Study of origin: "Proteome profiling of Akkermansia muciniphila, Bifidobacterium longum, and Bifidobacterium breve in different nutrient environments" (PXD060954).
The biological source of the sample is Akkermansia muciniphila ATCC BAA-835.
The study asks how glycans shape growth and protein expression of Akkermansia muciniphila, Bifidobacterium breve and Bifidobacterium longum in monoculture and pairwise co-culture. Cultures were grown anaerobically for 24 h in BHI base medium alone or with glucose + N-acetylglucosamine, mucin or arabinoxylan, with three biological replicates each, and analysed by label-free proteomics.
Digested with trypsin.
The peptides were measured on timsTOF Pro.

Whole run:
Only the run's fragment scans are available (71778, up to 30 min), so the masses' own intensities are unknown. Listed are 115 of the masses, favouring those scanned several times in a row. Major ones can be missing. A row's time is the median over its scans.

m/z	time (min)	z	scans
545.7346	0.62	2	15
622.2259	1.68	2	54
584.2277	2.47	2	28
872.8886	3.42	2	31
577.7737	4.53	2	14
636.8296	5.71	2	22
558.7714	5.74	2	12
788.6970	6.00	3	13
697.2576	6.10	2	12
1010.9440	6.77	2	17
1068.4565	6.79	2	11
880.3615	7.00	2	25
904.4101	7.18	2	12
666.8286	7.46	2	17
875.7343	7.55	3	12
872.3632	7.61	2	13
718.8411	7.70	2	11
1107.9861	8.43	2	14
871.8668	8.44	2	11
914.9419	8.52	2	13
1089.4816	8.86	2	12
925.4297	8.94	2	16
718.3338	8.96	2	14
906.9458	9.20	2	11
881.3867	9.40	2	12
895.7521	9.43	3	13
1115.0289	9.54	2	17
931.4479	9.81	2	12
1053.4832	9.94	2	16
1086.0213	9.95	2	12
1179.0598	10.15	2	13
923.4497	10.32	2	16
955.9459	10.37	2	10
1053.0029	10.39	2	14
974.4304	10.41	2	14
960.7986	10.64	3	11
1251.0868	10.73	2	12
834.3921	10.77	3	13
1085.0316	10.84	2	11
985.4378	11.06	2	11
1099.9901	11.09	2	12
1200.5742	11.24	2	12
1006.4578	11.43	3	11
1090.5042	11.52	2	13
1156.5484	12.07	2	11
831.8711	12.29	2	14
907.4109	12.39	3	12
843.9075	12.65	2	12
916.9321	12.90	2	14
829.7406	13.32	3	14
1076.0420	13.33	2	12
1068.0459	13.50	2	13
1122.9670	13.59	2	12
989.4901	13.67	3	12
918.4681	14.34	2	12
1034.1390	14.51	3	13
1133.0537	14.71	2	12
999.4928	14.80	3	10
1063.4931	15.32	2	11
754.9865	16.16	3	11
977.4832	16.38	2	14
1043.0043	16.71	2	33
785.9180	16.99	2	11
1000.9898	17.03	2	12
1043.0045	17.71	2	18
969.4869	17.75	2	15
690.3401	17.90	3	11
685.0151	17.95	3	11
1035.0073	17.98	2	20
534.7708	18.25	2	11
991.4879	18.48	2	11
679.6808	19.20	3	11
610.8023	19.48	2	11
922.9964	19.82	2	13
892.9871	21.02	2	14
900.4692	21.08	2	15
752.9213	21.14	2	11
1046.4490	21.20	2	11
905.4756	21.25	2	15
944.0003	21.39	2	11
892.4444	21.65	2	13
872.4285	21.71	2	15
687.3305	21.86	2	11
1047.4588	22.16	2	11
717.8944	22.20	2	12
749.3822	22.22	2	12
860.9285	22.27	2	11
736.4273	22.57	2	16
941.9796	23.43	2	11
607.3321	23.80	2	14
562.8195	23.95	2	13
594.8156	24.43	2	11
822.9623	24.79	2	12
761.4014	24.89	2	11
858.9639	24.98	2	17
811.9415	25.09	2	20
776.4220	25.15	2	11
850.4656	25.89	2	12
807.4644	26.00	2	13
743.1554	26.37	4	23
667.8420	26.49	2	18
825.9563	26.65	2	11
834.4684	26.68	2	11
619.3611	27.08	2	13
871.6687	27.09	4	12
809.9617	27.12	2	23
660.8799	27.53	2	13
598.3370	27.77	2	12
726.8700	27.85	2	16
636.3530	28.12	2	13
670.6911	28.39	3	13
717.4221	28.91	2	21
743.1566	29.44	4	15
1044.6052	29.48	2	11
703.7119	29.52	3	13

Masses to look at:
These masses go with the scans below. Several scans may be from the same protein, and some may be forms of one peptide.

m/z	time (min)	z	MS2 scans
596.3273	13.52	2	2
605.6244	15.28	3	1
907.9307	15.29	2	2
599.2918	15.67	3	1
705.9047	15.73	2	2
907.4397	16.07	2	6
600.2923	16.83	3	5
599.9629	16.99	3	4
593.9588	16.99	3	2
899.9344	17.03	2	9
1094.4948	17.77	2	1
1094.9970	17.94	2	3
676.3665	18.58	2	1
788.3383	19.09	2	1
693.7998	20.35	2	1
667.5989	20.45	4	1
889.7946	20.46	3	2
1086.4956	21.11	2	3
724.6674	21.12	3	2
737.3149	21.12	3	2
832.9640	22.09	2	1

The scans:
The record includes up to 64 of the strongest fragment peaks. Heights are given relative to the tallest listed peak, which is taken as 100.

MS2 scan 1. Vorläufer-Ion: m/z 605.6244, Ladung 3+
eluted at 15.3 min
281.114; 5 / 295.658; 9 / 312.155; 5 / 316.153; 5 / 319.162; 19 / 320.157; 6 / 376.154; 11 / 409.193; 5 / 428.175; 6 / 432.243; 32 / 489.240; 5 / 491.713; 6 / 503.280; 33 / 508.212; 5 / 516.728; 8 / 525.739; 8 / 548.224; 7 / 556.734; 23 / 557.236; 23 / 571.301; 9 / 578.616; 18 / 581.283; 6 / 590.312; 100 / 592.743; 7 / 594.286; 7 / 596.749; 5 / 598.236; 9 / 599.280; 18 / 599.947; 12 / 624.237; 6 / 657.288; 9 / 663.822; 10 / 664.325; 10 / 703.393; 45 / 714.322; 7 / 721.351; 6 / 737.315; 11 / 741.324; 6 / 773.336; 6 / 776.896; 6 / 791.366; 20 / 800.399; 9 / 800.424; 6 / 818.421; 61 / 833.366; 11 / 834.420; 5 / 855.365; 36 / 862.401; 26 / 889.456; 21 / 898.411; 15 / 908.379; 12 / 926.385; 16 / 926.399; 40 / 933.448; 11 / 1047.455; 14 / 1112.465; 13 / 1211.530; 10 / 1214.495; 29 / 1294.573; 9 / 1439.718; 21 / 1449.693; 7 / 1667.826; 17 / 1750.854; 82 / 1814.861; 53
Assignments: 319.162 -> y3, 432.243 -> y4, 503.280 -> y5, 590.312 -> y6, 295.658 -> y6 2+, 703.393 -> y7, 818.421 -> y8, 889.456 -> y9, 663.822 -> y13 2+, 1439.718 -> y14, 776.896 -> y15 2+, 1667.826 -> y16, 834.420 -> y16 2+, 376.154 -> b3, 489.240 -> b4, 741.324 -> b6, 855.365 -> b7, 926.399 -> b8, 1112.465 -> b10, 556.734 -> b10 2+, 800.424 -> y8-H2O, 312.155 -> b3-CH4SO, 791.366 -> b7-CH4SO, 862.401 -> b8-CH4SO, 908.379 -> b8-H2O, 548.224 -> b10-NH3 2+, 1294.573 -> b12-H2O, 898.411 -> a8, 599.947 -> p-NH3 3+, 1814.861 -> p, 557.236 -> b10 2+ isotope, 664.325 -> y13 2+ isotope
Likeliest peptide: M[+15.9949]DIIHDNAADLSALN[+0.9840]GK
Est. probability: 95%
Also possible: none in contention
From: Ketol-acid reductoisomerase (NADP(+)) (ilvC, B2URB8)

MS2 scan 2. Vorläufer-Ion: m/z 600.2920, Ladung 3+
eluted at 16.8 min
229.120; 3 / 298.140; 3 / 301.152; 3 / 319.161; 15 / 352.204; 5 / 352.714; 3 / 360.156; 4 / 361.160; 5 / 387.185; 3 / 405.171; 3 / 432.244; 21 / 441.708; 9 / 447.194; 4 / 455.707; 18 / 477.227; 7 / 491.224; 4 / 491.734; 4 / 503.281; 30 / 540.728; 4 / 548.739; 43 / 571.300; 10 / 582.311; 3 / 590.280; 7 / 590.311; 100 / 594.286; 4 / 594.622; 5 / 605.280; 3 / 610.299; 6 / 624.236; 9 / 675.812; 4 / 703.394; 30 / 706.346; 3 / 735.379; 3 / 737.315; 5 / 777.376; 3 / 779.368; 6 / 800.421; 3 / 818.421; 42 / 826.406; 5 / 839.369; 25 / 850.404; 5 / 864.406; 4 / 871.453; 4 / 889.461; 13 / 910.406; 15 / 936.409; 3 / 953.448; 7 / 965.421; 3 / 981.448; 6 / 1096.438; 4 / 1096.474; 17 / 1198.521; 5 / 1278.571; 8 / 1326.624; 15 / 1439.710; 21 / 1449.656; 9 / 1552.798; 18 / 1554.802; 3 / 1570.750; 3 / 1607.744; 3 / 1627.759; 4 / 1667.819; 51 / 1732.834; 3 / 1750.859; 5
Compared with scan 1, this peptide measures about 16.00 Da lighter. Shared peaks include scan 1's y4, y5, y6, y7, y8, y9, y14 and y16. Shifted by that mass, divided by the ion's charge: scan 1's b3 to 360.156, b7 to 839.369, b8 to 910.406, b10 to 1096.474, b10 2+ to 548.739.
Assignments: 319.161 -> y3, 432.244 -> y4, 503.281 -> y5, 590.311 -> y6, 703.394 -> y7, 352.204 -> y7 2+, 818.421 -> y8, 889.461 -> y9, 1326.624 -> y13, 1439.710 -> y14, 1552.798 -> y15, 1667.819 -> y16, 360.156 -> b3, 610.299 -> b5, 839.369 -> b7, 910.406 -> b8, 455.707 -> b8 2+, 981.448 -> b9, 491.224 -> b9 2+, 1096.474 -> b10, 548.739 -> b10 2+, 605.280 -> b11 2+, 301.152 -> y3-H2O, 871.453 -> y9-H2O, 447.194 -> b8-NH3 2+, 1278.571 -> b12-H2O, 953.448 -> a9, 594.286 -> p-H2O 3+, 594.622 -> p-NH3 3+, 229.120 -> internal DI, 387.185 -> internal ADLS
Likeliest peptide: MDIIHDNAADLSALN[+0.9840]GK
Est. probability: 95%
Also possible: none in contention
From: Ketol-acid reductoisomerase (NADP(+)) (ilvC, B2URB8)

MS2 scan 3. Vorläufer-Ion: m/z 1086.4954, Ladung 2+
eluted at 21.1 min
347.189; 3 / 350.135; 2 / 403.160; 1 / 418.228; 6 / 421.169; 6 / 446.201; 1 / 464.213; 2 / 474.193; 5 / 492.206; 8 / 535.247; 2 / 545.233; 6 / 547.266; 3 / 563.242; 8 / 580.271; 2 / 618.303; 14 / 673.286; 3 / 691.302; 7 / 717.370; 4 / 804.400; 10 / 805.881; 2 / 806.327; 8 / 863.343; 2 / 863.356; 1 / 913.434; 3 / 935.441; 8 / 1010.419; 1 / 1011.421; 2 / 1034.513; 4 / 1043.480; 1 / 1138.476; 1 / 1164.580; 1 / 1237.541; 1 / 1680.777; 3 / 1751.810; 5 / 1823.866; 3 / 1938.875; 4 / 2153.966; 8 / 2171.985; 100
Assignments: 347.189 -> y3, 418.228 -> y4, 547.266 -> y5, 618.303 -> y6, 717.370 -> y7, 804.400 -> y8, 935.441 -> y9, 1034.513 -> y10, 1680.777 -> y16, 1751.810 -> y17, 350.135 -> b3, 421.169 -> b4, 492.206 -> b5, 563.242 -> b6, 691.302 -> b7, 806.327 -> b8, 863.356 -> b9, 1010.419 -> b10, 1138.476 -> b11, 1237.541 -> b12, 403.160 -> b4-H2O, 474.193 -> b5-H2O, 545.233 -> b6-H2O, 673.286 -> b7-H2O, 464.213 -> a5, 535.247 -> a6, 2171.985 -> p, 446.201 -> internal QVMS
Likeliest peptide: SFDAAAQDGFQVMSVAEAAEK
Est. probability: 99%
Also possible: none in contention
From: Ketol-acid reductoisomerase (NADP(+)) (ilvC, B2URB8)

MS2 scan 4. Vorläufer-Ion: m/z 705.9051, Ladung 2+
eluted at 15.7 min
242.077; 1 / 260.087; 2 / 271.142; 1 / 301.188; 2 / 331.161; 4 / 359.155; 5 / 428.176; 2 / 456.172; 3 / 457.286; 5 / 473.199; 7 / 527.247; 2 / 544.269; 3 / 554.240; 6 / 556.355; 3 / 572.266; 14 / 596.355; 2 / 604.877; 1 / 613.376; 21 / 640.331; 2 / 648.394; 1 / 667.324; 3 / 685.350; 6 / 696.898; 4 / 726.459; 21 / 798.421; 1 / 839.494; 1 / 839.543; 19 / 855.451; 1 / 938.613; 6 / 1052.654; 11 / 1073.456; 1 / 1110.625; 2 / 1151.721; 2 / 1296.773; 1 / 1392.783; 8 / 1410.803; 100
Assignments: 301.188 -> y3, 457.286 -> y4, 556.355 -> y5, 613.376 -> y6, 726.459 -> y7, 839.543 -> y8, 938.613 -> y9, 1052.654 -> y10, 1151.721 -> y11, 604.877 -> y12 2+, 648.394 -> y13 2+, 260.087 -> b3, 359.155 -> b4, 473.199 -> b5, 572.266 -> b6, 685.350 -> b7, 855.451 -> b9, 1110.625 -> b11, 596.355 -> y6-NH3, 242.077 -> b3-H2O, 456.172 -> b5-NH3, 331.161 -> a4, 544.269 -> a6, 696.898 -> p-H2O 2+, 1410.803 -> p
Likeliest peptide: DSGVNVIIGVRPGK
Est. probability: 99%
Also possible: none in contention
From: Ketol-acid reductoisomerase (NADP(+)) (ilvC, B2URB8)

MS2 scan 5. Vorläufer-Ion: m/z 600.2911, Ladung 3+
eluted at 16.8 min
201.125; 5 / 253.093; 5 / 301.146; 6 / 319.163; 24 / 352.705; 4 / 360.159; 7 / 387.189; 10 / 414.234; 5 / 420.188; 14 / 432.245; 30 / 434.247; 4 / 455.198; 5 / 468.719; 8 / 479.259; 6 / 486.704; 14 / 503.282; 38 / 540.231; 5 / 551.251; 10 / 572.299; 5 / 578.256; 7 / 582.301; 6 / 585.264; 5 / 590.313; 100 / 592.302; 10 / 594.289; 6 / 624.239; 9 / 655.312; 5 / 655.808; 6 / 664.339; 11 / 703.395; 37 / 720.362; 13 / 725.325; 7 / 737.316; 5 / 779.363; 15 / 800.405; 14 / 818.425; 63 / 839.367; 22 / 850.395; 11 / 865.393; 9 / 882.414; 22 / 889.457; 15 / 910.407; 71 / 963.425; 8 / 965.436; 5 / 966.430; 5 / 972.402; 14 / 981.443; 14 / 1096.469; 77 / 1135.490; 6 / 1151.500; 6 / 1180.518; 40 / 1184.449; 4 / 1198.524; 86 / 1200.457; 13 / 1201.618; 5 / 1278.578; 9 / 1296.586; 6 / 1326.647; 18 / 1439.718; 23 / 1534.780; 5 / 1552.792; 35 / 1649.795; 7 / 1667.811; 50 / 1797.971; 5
The same precursor as scan 2 and at about the same time. The peaks in common include that scan's y5, y6, y7, y8, y9, y14, y15 and y16.
Assignments: 319.163 -> y3, 432.245 -> y4, 503.282 -> y5, 590.313 -> y6, 703.395 -> y7, 818.425 -> y8, 889.457 -> y9, 1439.718 -> y14, 720.362 -> y14 2+, 1552.792 -> y15, 1667.811 -> y16, 360.159 -> b3, 725.325 -> b6, 839.367 -> b7, 420.188 -> b7 2+, 910.407 -> b8, 981.443 -> b9, 1096.469 -> b10, 1296.586 -> b12, 414.234 -> y4-H2O, 572.299 -> y6-H2O, 800.405 -> y8-H2O, 655.312 -> y13-NH3 2+, 1534.780 -> y15-H2O, 1649.795 -> y16-H2O, 963.425 -> b9-H2O, 540.231 -> b10-NH3 2+, 1278.578 -> b12-H2O, 882.414 -> a8, 594.289 -> p-H2O 3+, 201.125 -> internal LS, 253.093 -> internal HD, 387.189 -> internal ADLS, 479.259 -> internal DIIH
Likeliest peptide: MDIIHDNAADLSALN[+0.9840]GK
Est. probability: 95%
Also possible: none in contention
From: Ketol-acid reductoisomerase (NADP(+)) (ilvC, B2URB8)

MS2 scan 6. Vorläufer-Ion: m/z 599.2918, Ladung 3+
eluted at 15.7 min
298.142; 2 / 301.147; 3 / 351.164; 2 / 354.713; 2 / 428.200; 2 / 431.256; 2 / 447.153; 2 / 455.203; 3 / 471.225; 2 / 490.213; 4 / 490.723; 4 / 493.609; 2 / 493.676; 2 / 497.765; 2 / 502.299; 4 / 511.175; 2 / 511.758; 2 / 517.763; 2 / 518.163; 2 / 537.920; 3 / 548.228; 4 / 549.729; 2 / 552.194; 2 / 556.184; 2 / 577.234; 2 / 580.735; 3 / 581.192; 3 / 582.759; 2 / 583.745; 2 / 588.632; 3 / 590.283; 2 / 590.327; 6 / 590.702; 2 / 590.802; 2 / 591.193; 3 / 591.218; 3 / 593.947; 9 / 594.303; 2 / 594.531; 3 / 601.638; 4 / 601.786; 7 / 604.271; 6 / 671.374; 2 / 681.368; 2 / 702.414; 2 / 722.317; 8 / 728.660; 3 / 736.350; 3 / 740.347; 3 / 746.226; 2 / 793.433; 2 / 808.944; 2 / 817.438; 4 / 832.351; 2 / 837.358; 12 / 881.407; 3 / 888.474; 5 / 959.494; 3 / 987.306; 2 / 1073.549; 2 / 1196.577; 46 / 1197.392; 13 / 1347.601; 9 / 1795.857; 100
Assignments: 431.256 -> y4, 502.299 -> y5, 702.414 -> y7, 817.438 -> y8, 888.474 -> y9, 1073.549 -> y11, 471.225 -> b4, 837.358 -> b7, 490.213 -> b9 2+, 604.271 -> b11 2+, 301.147 -> y3-NH3, 590.283 -> b5-H2O, 1347.601 -> b13-H2O, 1795.857 -> p
Likeliest peptide: M[+15.9949]D[-18.0106]IIHDNAADLSALNGK
Est. probability: 65%
Also possible: M[+15.9949]DIIHD[-18.0106]NAADLSALNGK, probability 20%
These differ only in where the modification sits.
From: Ketol-acid reductoisomerase (NADP(+)) (ilvC, B2URB8)

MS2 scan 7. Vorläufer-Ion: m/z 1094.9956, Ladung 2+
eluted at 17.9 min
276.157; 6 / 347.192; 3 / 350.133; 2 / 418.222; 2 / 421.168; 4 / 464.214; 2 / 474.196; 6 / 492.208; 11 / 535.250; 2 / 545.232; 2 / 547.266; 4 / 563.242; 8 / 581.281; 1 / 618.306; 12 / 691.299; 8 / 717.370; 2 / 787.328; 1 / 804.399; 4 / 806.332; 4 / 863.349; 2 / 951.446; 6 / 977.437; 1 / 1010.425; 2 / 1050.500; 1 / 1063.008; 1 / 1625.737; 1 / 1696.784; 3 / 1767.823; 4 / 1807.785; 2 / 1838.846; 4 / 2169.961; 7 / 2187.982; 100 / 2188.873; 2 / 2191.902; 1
Assignments: 276.157 -> y2, 347.192 -> y3, 418.222 -> y4, 547.266 -> y5, 618.306 -> y6, 717.370 -> y7, 804.399 -> y8, 951.446 -> y9, 1050.500 -> y10, 1625.737 -> y15, 1696.784 -> y16, 1767.823 -> y17, 1838.846 -> y18, 977.437 -> y19 2+, 350.133 -> b3, 421.168 -> b4, 492.208 -> b5, 563.242 -> b6, 691.299 -> b7, 806.332 -> b8, 863.349 -> b9, 1010.425 -> b10, 581.281 -> y11-NH3 2+, 474.196 -> b5-H2O, 545.232 -> b6-H2O, 464.214 -> a5, 535.250 -> a6, 2187.982 -> p
Likeliest peptide: SFDAAAQDGFQVM[+15.9949]SVAEAAEK with an M+1 precursor
Est. probability: 99%
Also possible: none in contention
From: Ketol-acid reductoisomerase (NADP(+)) (ilvC, B2URB8)

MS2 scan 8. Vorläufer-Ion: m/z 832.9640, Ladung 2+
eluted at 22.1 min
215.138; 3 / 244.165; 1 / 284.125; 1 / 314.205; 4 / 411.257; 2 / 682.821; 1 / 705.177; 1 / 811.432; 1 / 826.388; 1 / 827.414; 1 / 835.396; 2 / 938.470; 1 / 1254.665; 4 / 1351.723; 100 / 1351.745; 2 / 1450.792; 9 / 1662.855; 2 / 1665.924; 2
Assignments: 244.165 -> y2, 1254.665 -> y12, 1351.723 -> y13, 1450.792 -> y14, 215.138 -> b2, 314.205 -> b3, 411.257 -> b4
Likeliest peptide: TIVPPADVDVIMVAPK
Est. probability: 90%
Also possible: none in contention
From: Ketol-acid reductoisomerase (NADP(+)) (ilvC, B2URB8)

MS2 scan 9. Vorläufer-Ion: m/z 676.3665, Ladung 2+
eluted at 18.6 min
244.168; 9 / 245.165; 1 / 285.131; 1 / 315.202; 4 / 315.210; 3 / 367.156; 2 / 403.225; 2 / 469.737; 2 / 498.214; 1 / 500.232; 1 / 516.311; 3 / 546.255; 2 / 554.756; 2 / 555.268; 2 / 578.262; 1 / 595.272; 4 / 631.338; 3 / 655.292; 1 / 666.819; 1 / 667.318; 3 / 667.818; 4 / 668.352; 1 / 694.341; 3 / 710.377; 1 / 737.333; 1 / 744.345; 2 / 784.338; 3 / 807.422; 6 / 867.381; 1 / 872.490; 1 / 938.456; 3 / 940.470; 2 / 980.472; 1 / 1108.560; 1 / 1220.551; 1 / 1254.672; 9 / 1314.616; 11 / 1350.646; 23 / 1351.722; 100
Assignments: 244.168 -> y2, 315.202 -> y3, 872.490 -> y8, 1254.672 -> y12, 595.272 -> b6, 694.341 -> b7, 807.422 -> b8, 938.456 -> b9, 1108.560 -> b11, 1351.722 -> p
Likeliest peptide: PPADVDVIMVAPK
Est. probability: 99%
Also possible: none in contention
From: Ketol-acid reductoisomerase (NADP(+)) (ilvC, B2URB8)

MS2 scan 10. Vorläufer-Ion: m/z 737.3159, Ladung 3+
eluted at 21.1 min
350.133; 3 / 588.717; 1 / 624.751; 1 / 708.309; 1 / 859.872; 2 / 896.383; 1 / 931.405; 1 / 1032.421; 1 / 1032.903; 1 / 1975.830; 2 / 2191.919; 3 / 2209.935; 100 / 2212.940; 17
Assignments: 859.872 -> y16 2+, 1975.830 -> y19, 708.309 -> y20 3+, 350.133 -> b3, 2209.935 -> p
Likeliest peptide: SFDAAAQDGFQVMSVAEAAEK plus a calcium ion in place of two protons (+37.947 Da), site not determined
Est. probability: 40%
Also possible: none in contention
From: Ketol-acid reductoisomerase (NADP(+)) (ilvC, B2URB8), if the peptide is right

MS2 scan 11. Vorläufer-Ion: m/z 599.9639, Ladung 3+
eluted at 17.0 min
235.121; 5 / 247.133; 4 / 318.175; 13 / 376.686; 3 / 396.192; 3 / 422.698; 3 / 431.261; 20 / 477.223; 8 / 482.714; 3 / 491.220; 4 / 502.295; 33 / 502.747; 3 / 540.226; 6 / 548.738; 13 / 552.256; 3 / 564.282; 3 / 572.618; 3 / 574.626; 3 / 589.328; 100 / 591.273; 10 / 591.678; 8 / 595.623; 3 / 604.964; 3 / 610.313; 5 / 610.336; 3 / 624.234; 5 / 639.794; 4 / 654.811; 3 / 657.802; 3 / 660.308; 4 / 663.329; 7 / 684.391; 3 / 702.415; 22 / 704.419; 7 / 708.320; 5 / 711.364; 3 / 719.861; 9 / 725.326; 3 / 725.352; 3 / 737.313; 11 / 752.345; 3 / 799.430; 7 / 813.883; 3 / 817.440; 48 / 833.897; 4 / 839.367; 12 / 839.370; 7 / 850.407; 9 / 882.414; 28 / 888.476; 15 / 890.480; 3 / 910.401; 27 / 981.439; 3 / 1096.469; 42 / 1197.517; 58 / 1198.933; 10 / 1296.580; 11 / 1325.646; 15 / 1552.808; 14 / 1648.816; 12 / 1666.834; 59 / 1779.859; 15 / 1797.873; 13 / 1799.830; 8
Against scan 5, the neutral mass is about 0.98 Da lighter. Shared peaks include that scan's b6, b7, b8, b9, b10 and b12. Moved by the same mass: that scan's y3 to 318.175, y4 to 431.261, y5 to 502.295, y6 to 589.328, y7 to 702.415.
Assignments: 318.175 -> y3, 431.261 -> y4, 502.295 -> y5, 589.328 -> y6, 702.415 -> y7, 817.440 -> y8, 888.476 -> y9, 1325.646 -> y13, 663.329 -> y13 2+, 719.861 -> y14 2+, 1666.834 -> y16, 610.313 -> b5, 725.326 -> b6, 839.370 -> b7, 910.401 -> b8, 981.439 -> b9, 491.220 -> b9 2+, 1096.469 -> b10, 548.738 -> b10 2+, 1296.580 -> b12, 684.391 -> y7-H2O, 799.430 -> y8-H2O, 654.811 -> y13-NH3 2+, 711.364 -> y14-NH3 2+, 1648.816 -> y16-H2O, 482.714 -> b9-NH3 2+, 540.226 -> b10-NH3 2+, 639.794 -> b12-H2O 2+, 882.414 -> a8, 1797.873 -> p
Likeliest peptide: MDIIHDNAADLSALNGK
Est. probability: 99%
Also possible: none in contention
From: Ketol-acid reductoisomerase (NADP(+)) (ilvC, B2URB8)

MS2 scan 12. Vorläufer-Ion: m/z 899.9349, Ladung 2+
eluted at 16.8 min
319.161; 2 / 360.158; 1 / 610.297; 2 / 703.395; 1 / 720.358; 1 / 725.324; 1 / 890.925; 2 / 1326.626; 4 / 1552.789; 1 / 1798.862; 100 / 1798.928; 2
Same neutral mass as scan 2, in a different charge state and at about the same time. The peaks in common include scan 2's b3, b5, y3, y7, y13 and y15.
Assignments: 319.161 -> y3, 703.395 -> y7, 1326.626 -> y13, 720.358 -> y14 2+, 1552.789 -> y15, 360.158 -> b3, 610.297 -> b5, 725.324 -> b6, 890.925 -> p-H2O 2+, 1798.862 -> p
Likeliest peptide: MDIIHDNAADLSALN[+0.9840]GK
Est. probability: 85%
Also possible: none in contention
From: Ketol-acid reductoisomerase (NADP(+)) (ilvC, B2URB8)

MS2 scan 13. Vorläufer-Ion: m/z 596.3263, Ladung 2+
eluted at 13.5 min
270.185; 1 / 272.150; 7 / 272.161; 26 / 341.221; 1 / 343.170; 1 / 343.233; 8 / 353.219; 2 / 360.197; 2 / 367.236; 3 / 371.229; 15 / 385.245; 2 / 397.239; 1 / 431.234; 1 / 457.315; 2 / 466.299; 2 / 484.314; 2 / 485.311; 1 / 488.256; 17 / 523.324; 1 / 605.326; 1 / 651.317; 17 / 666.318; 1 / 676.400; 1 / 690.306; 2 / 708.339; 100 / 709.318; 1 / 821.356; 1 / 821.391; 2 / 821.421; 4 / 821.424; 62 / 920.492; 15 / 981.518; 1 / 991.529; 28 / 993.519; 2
Assignments: 360.197 -> y3, 431.234 -> y4, 488.256 -> y5, 651.317 -> y6, 708.339 -> y7, 821.424 -> y8, 920.492 -> y9, 991.529 -> y10, 272.161 -> b3, 371.229 -> b4, 484.314 -> b5, 343.170 -> y3-NH3, 353.219 -> b4-H2O, 466.299 -> b5-H2O, 523.324 -> b6-H2O, 343.233 -> a4
Likeliest peptide: TVAVIGYGAQGR
Est. probability: 99%
Also possible: none in contention
From: Ketol-acid reductoisomerase (NADP(+)) (ilvC, B2URB8)

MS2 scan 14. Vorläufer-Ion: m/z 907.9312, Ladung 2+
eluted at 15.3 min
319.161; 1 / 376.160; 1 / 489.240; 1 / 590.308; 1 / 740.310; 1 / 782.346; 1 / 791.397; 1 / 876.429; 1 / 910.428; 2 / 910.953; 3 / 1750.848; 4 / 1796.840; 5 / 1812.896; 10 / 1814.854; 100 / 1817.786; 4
Same neutral mass as scan 1, at another charge and at about the same time. Recurring here: that scan's b3, b4, y3 and y6.
Assignments: 319.161 -> y3, 590.308 -> y6, 376.160 -> b3, 489.240 -> b4, 1814.854 -> p
Likeliest peptide: M[+15.9949]DIIHDNAADLSALN[+0.9840]GK
Est. probability: 75%
Also possible: none in contention
From: Ketol-acid reductoisomerase (NADP(+)) (ilvC, B2URB8), if the peptide is right

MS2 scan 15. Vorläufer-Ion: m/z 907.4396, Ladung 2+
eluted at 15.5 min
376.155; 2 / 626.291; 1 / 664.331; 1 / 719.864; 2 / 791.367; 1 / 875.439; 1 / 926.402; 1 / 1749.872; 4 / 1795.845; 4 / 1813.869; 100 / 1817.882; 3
Assignments: 719.864 -> y14 2+, 376.155 -> b3, 626.291 -> b5, 926.402 -> b8, 791.367 -> b7-CH4SO, 875.439 -> p-CH4SO 2+, 1813.869 -> p
Likeliest peptide: M[+15.9949]DIIHDNAADLSALNGK
Est. probability: 60%
Also possible: none in contention
From: Ketol-acid reductoisomerase (NADP(+)) (ilvC, B2URB8), if the peptide is right

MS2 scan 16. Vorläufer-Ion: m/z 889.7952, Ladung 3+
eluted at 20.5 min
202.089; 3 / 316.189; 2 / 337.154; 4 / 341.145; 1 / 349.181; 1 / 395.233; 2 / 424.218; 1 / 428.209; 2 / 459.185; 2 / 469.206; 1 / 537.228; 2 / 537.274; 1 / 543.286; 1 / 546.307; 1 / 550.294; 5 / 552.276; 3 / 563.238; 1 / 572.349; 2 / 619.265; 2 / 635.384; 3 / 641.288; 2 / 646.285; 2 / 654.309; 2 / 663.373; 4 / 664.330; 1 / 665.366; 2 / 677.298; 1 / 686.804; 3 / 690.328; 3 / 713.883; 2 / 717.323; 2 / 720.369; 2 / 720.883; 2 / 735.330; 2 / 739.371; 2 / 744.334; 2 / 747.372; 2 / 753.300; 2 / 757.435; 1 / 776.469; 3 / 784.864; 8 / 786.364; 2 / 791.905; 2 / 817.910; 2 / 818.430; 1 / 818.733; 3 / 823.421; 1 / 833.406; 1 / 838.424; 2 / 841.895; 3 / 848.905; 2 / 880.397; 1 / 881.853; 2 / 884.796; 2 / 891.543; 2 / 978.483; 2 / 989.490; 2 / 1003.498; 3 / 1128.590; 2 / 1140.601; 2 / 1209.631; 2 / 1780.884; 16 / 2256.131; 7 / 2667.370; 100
Assignments: 823.421 -> y7, 543.286 -> y9 2+, 550.294 -> b5, 663.373 -> b6, 776.469 -> b7, 791.905 -> b15 2+, 395.233 -> b4-H2O, 747.372 -> b14-H2O 2+, 978.483 -> b18-H2O 2+, 635.384 -> a6
Likeliest peptide: ADIIHILLPDESHGAVYEAEIKPH
Est. probability: 60%
Also possible: none in contention
From: Ketol-acid reductoisomerase (NADP(+)) (ilvC, B2URB8), if the peptide is right

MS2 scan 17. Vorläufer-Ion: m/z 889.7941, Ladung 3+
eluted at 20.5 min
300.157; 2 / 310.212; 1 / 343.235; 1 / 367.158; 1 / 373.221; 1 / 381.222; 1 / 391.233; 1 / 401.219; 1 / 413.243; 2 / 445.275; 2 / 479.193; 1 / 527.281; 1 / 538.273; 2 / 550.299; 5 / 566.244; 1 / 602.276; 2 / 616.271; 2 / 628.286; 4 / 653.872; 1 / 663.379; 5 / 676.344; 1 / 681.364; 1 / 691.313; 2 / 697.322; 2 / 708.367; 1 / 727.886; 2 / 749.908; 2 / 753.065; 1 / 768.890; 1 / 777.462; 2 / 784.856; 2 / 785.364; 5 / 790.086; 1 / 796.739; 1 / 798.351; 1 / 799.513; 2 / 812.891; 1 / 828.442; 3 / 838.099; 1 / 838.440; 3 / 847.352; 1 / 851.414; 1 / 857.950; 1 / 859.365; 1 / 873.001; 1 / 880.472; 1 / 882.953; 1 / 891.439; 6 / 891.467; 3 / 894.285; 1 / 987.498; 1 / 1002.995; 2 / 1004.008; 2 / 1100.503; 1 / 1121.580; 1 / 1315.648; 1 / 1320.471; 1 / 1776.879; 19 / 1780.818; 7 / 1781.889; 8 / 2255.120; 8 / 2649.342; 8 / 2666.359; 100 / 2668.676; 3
Assignments: 381.222 -> y3, 1002.995 -> y18 2+, 2255.120 -> y20, 300.157 -> b3, 413.243 -> b4, 550.299 -> b5, 663.379 -> b6, 445.275 -> b8 2+, 727.886 -> b13 2+, 987.498 -> b18 2+
Likeliest peptide: ADIIHILLPDESHGAVYEAEIKPH
Est. probability: 80%
Also possible: none in contention
From: Ketol-acid reductoisomerase (NADP(+)) (ilvC, B2URB8), if the peptide is right

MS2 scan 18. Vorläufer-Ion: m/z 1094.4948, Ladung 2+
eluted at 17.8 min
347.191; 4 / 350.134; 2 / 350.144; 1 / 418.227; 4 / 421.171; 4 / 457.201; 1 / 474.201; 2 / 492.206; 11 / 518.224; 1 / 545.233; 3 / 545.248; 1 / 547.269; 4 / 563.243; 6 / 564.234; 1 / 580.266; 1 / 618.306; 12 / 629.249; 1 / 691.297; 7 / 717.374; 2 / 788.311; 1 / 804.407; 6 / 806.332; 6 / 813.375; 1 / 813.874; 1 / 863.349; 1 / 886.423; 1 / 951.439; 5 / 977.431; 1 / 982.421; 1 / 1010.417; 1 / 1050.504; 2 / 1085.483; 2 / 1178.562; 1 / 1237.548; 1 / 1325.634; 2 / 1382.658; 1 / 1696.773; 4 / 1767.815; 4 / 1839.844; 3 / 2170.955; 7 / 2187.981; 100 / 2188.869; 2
Relative to scan 3, this peptide measures about 16.00 Da heavier. The peaks in common include that scan's b10, b12, y3, y4, y5, y6, y7 and y8. Moved by the same mass: scan 3's y9 to 951.439, y10 to 1050.504, y16 to 1696.773, y17 to 1767.815.
Assignments: 347.191 -> y3, 418.227 -> y4, 547.269 -> y5, 618.306 -> y6, 717.374 -> y7, 804.407 -> y8, 951.439 -> y9, 1050.504 -> y10, 1178.562 -> y11, 1325.634 -> y12, 1382.658 -> y13, 813.375 -> y15 2+, 1696.773 -> y16, 1767.815 -> y17, 350.134 -> b3, 421.171 -> b4, 492.206 -> b5, 563.243 -> b6, 691.297 -> b7, 806.332 -> b8, 863.349 -> b9, 1010.417 -> b10, 1237.548 -> b12, 474.201 -> b5-H2O, 545.233 -> b6-H2O, 788.311 -> b8-H2O, 982.421 -> a10, 1085.483 -> p-H2O 2+, 2187.981 -> p, 813.874 -> y15 2+ isotope
Likeliest peptide: SFDAAAQDGFQVM[+15.9949]SVAEAAEK
Est. probability: 99%
Also possible: none in contention
From: Ketol-acid reductoisomerase (NADP(+)) (ilvC, B2URB8)

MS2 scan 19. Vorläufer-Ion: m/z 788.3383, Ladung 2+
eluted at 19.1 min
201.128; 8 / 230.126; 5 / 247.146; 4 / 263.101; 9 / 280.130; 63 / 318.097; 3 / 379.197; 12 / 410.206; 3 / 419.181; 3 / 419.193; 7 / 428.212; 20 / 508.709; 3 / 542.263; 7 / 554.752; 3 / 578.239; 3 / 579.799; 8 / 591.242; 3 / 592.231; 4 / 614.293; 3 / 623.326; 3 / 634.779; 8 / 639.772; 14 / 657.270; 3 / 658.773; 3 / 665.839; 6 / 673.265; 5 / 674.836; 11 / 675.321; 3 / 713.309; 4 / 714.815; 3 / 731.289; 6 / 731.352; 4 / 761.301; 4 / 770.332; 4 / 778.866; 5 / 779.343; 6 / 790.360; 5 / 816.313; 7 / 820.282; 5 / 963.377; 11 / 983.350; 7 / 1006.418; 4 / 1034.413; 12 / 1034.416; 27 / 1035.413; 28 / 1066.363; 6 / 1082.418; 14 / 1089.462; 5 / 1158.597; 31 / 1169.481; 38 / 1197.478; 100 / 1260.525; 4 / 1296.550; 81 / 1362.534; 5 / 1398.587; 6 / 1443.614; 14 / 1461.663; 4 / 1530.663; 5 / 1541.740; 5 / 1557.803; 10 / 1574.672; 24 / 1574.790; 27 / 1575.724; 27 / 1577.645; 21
Assignments: 280.130 -> y2, 379.197 -> y3, 542.263 -> y4, 816.313 -> b7, 963.377 -> b8, 1034.416 -> b9, 1197.478 -> b10, 1296.550 -> b11, 1443.614 -> b12, 263.101 -> y2-NH3, 508.709 -> b9-H2O 2+, 639.772 -> b11-H2O 2+, 713.309 -> b12-H2O 2+, 1006.418 -> a9, 1169.481 -> a10, 247.146 -> internal VF, 410.206 -> internal YVF, 1035.413 -> b9 isotope
Likeliest peptide: TLC[+57.0215]C[+57.0215]SHGFAYVFN
Est. probability: 99%
Also possible: none in contention
From: Ketol-acid reductoisomerase (NADP(+)) (ilvC, B2URB8)

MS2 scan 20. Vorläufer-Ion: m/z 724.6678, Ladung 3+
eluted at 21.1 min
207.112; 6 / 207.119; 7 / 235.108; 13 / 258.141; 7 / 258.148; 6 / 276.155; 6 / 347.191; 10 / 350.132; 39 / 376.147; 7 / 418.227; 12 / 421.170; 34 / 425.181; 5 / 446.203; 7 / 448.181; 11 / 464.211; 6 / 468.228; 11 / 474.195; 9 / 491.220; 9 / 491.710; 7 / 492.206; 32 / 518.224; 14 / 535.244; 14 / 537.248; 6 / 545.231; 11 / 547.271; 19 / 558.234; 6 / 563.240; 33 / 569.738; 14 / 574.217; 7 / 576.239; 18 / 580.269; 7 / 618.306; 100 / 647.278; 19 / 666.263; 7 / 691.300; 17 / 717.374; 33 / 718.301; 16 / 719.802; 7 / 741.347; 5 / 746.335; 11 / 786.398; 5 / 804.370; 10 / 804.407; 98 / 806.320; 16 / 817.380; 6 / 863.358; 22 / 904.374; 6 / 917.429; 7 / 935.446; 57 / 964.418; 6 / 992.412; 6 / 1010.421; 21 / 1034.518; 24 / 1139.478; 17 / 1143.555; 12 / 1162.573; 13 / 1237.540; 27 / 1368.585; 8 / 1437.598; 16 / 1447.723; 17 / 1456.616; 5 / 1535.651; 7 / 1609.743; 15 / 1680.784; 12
The same neutral mass as scan 3, in a different charge state and at about the same time. The peaks in common include that scan's y4, y5, y6, y7, y8, y9, y10 and y16.
Assignments: 276.155 -> y2, 347.191 -> y3, 418.227 -> y4, 547.271 -> y5, 618.306 -> y6, 717.374 -> y7, 804.407 -> y8, 935.446 -> y9, 468.228 -> y9 2+, 1034.518 -> y10, 1162.573 -> y11, 741.347 -> y14 2+, 1609.743 -> y15, 1680.784 -> y16, 235.108 -> b2, 350.132 -> b3, 421.170 -> b4, 492.206 -> b5, 563.240 -> b6, 691.300 -> b7, 806.320 -> b8, 863.358 -> b9, 1010.421 -> b10, 1237.540 -> b12, 1368.585 -> b13, 258.141 -> y2-H2O, 786.398 -> y8-H2O, 917.429 -> y9-H2O, 474.195 -> b5-H2O, 545.231 -> b6-H2O, 992.412 -> b10-H2O, 1437.598 -> b14-H2O, 207.112 -> a2, 464.211 -> a5, 446.203 -> internal QVMS, 448.181 -> internal QDGF
Likeliest peptide: SFDAAAQDGFQVMSVAEAAEK
Est. probability: 99%
Also possible: none in contention
From: Ketol-acid reductoisomerase (NADP(+)) (ilvC, B2URB8)

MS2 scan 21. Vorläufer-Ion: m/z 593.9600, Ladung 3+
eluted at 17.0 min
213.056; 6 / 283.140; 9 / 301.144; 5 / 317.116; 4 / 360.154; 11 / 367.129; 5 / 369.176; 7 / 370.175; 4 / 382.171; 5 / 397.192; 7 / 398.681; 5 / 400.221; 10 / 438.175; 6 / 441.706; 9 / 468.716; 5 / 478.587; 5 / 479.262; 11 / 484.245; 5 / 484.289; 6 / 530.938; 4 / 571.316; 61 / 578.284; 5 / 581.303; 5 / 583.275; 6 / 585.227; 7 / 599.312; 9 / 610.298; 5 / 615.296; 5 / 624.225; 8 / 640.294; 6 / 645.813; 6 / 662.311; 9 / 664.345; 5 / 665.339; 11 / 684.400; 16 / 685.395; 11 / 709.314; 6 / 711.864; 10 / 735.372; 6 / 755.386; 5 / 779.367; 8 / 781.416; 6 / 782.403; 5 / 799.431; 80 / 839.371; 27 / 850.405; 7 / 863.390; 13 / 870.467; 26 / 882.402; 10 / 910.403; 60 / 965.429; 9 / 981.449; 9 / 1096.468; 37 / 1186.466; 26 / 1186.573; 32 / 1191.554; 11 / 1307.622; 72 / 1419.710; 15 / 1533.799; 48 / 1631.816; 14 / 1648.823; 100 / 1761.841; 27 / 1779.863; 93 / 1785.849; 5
Assignments: 571.316 -> y6, 684.400 -> y7, 799.431 -> y8, 400.221 -> y8 2+, 870.467 -> y9, 1307.622 -> y13, 1533.799 -> y15, 1648.823 -> y16, 360.154 -> b3, 610.298 -> b5, 839.371 -> b7, 910.403 -> b8, 981.449 -> b9, 1096.468 -> b10, 781.416 -> y8-H2O, 782.403 -> y8-NH3, 645.813 -> y13-NH3 2+, 1631.816 -> y16-NH3, 1191.554 -> b11-H2O, 1779.863 -> p, 369.176 -> internal ADLS[-18.0106], 479.262 -> internal DIIH
Likeliest peptide: MDIIHDNAADLS[-18.0106]ALNGK
Est. probability: 45%
Also possible: none in contention
From: Ketol-acid reductoisomerase (NADP(+)) (ilvC, B2URB8), if the peptide is right

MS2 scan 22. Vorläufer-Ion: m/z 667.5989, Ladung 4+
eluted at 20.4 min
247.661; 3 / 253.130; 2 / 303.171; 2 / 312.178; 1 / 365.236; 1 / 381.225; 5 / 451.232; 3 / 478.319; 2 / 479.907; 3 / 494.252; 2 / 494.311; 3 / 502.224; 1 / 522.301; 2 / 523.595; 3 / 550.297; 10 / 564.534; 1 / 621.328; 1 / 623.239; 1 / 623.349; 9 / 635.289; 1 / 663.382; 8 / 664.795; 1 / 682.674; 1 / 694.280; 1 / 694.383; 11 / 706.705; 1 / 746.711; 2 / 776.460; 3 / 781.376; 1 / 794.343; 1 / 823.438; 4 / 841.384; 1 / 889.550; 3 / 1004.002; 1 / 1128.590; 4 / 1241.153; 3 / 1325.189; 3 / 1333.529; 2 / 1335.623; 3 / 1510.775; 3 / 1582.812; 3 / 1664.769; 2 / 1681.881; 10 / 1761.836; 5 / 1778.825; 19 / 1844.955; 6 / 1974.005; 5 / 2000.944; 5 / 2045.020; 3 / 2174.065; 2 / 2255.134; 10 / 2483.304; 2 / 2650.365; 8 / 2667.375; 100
Assignments: 253.130 -> y2, 381.225 -> y3, 494.311 -> y4, 247.661 -> y4 2+, 623.349 -> y5, 312.178 -> y5 2+, 694.383 -> y6, 823.438 -> y7, 479.907 -> y13 3+, 841.384 -> y15 2+, 1778.825 -> y16, 706.705 -> y19 3+, 2255.134 -> y20, 1241.153 -> y22 2+, 550.297 -> b5, 663.382 -> b6, 776.460 -> b7, 889.550 -> b8, 1582.812 -> b15, 1681.881 -> b16, 1844.955 -> b17, 1974.005 -> b18, 2045.020 -> b19, 2174.065 -> b20, 303.171 -> y5-H2O 2+, 1664.769 -> y15-NH3, 522.301 -> a5, 2667.375 -> p, 623.239 -> internal PDESHG
Likeliest peptide: ADIIHILLPDESHGAVYEAEIKPH
Est. probability: 99%
Also possible: none in contention
From: Ketol-acid reductoisomerase (NADP(+)) (ilvC, B2URB8)

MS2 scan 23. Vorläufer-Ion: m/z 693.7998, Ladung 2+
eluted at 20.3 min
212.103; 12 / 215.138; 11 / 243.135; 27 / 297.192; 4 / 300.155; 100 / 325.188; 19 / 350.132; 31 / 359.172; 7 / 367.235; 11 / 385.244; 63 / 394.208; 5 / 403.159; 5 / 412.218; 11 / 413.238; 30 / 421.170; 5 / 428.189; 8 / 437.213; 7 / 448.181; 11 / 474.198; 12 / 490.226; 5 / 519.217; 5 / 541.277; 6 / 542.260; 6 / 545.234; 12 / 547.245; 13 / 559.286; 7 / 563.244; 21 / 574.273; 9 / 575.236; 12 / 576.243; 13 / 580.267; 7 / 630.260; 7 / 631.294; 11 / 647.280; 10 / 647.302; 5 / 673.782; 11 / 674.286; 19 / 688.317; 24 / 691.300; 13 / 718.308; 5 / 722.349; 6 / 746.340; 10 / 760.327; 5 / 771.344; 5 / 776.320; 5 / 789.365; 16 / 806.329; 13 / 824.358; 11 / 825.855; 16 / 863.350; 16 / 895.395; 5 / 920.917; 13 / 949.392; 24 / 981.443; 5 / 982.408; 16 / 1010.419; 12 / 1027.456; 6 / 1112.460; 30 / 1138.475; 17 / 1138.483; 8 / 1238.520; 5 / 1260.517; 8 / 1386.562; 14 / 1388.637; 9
Compared with scan 3, the neutral mass is about 785.39 Da lighter. Shared peaks include scan 3's b3, b4, b6, b7, b8, b9, b10 and b11. Shifted by that mass: that scan's y16 to 895.395 (y8 here).
Assignments: 824.358 -> y7, 895.395 -> y8, 350.132 -> b3, 421.170 -> b4, 563.244 -> b6, 691.300 -> b7, 806.329 -> b8, 863.350 -> b9, 1010.419 -> b10, 1138.483 -> b11, 359.172 -> y3-H2O, 403.159 -> b4-H2O, 474.198 -> b5-H2O, 545.234 -> b6-H2O, 448.181 -> internal QDGF
Likeliest peptide: SFDAAAQDGFQVM
Est. probability: 99%
Also possible: none in contention
From: Ketol-acid reductoisomerase (NADP(+)) (ilvC, B2URB8)

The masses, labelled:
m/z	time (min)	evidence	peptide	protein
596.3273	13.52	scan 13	TVAVIGYGAQGR	ilvC
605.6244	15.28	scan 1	M[+15.9949]DIIHDNAADLSALN[+0.9840]GK	ilvC
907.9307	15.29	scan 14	M[+15.9949]DIIHDNAADLSALN[+0.9840]GK (uncertain)	ilvC, if the peptide is right
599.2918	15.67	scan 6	M[+15.9949]D[-18.0106]IIHDNAADLSALNGK (site uncertain)	ilvC
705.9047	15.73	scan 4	DSGVNVIIGVRPGK	ilvC
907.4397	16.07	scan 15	M[+15.9949]DIIHDNAADLSALNGK (uncertain)	ilvC, if the peptide is right
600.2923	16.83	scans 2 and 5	MDIIHDNAADLSALN[+0.9840]GK	ilvC
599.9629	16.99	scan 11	MDIIHDNAADLSALNGK	ilvC
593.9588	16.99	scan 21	MDIIHDNAADLS[-18.0106]ALNGK (only a guess)	ilvC, if the peptide is right
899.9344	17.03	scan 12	MDIIHDNAADLSALN[+0.9840]GK	ilvC
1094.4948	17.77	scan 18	SFDAAAQDGFQVM[+15.9949]SVAEAAEK	ilvC
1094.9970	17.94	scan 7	SFDAAAQDGFQVM[+15.9949]SVAEAAEK with an M+1 precursor	ilvC
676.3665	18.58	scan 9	PPADVDVIMVAPK	ilvC
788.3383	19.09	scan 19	TLC[+57.0215]C[+57.0215]SHGFAYVFN	ilvC
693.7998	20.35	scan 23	SFDAAAQDGFQVM	ilvC
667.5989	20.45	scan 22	ADIIHILLPDESHGAVYEAEIKPH	ilvC
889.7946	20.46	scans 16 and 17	ADIIHILLPDESHGAVYEAEIKPH (uncertain)	ilvC, if the peptide is right
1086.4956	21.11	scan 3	SFDAAAQDGFQVMSVAEAAEK	ilvC
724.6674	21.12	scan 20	SFDAAAQDGFQVMSVAEAAEK	ilvC
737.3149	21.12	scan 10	SFDAAAQDGFQVMSVAEAAEK and a calcium ion in place of two protons (+37.947 Da), position not fixed by the fragments (only a guess)	ilvC, if the peptide is right
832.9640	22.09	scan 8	TIVPPADVDVIMVAPK	ilvC

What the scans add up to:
- Scans 1, 2, 3, 4, 5, 6, 7, 8, 9, 11, 12, 13, 18, 19, 20, 22 and 23: 9 peptides of Ketol-acid reductoisomerase (NADP(+)) (ilvC, B2URB8). These scans cover residues 1-29, 37-95 and 101-129 of its 326 residues. Scans 10, 14, 15, 16, 17 and 21 may belong here too.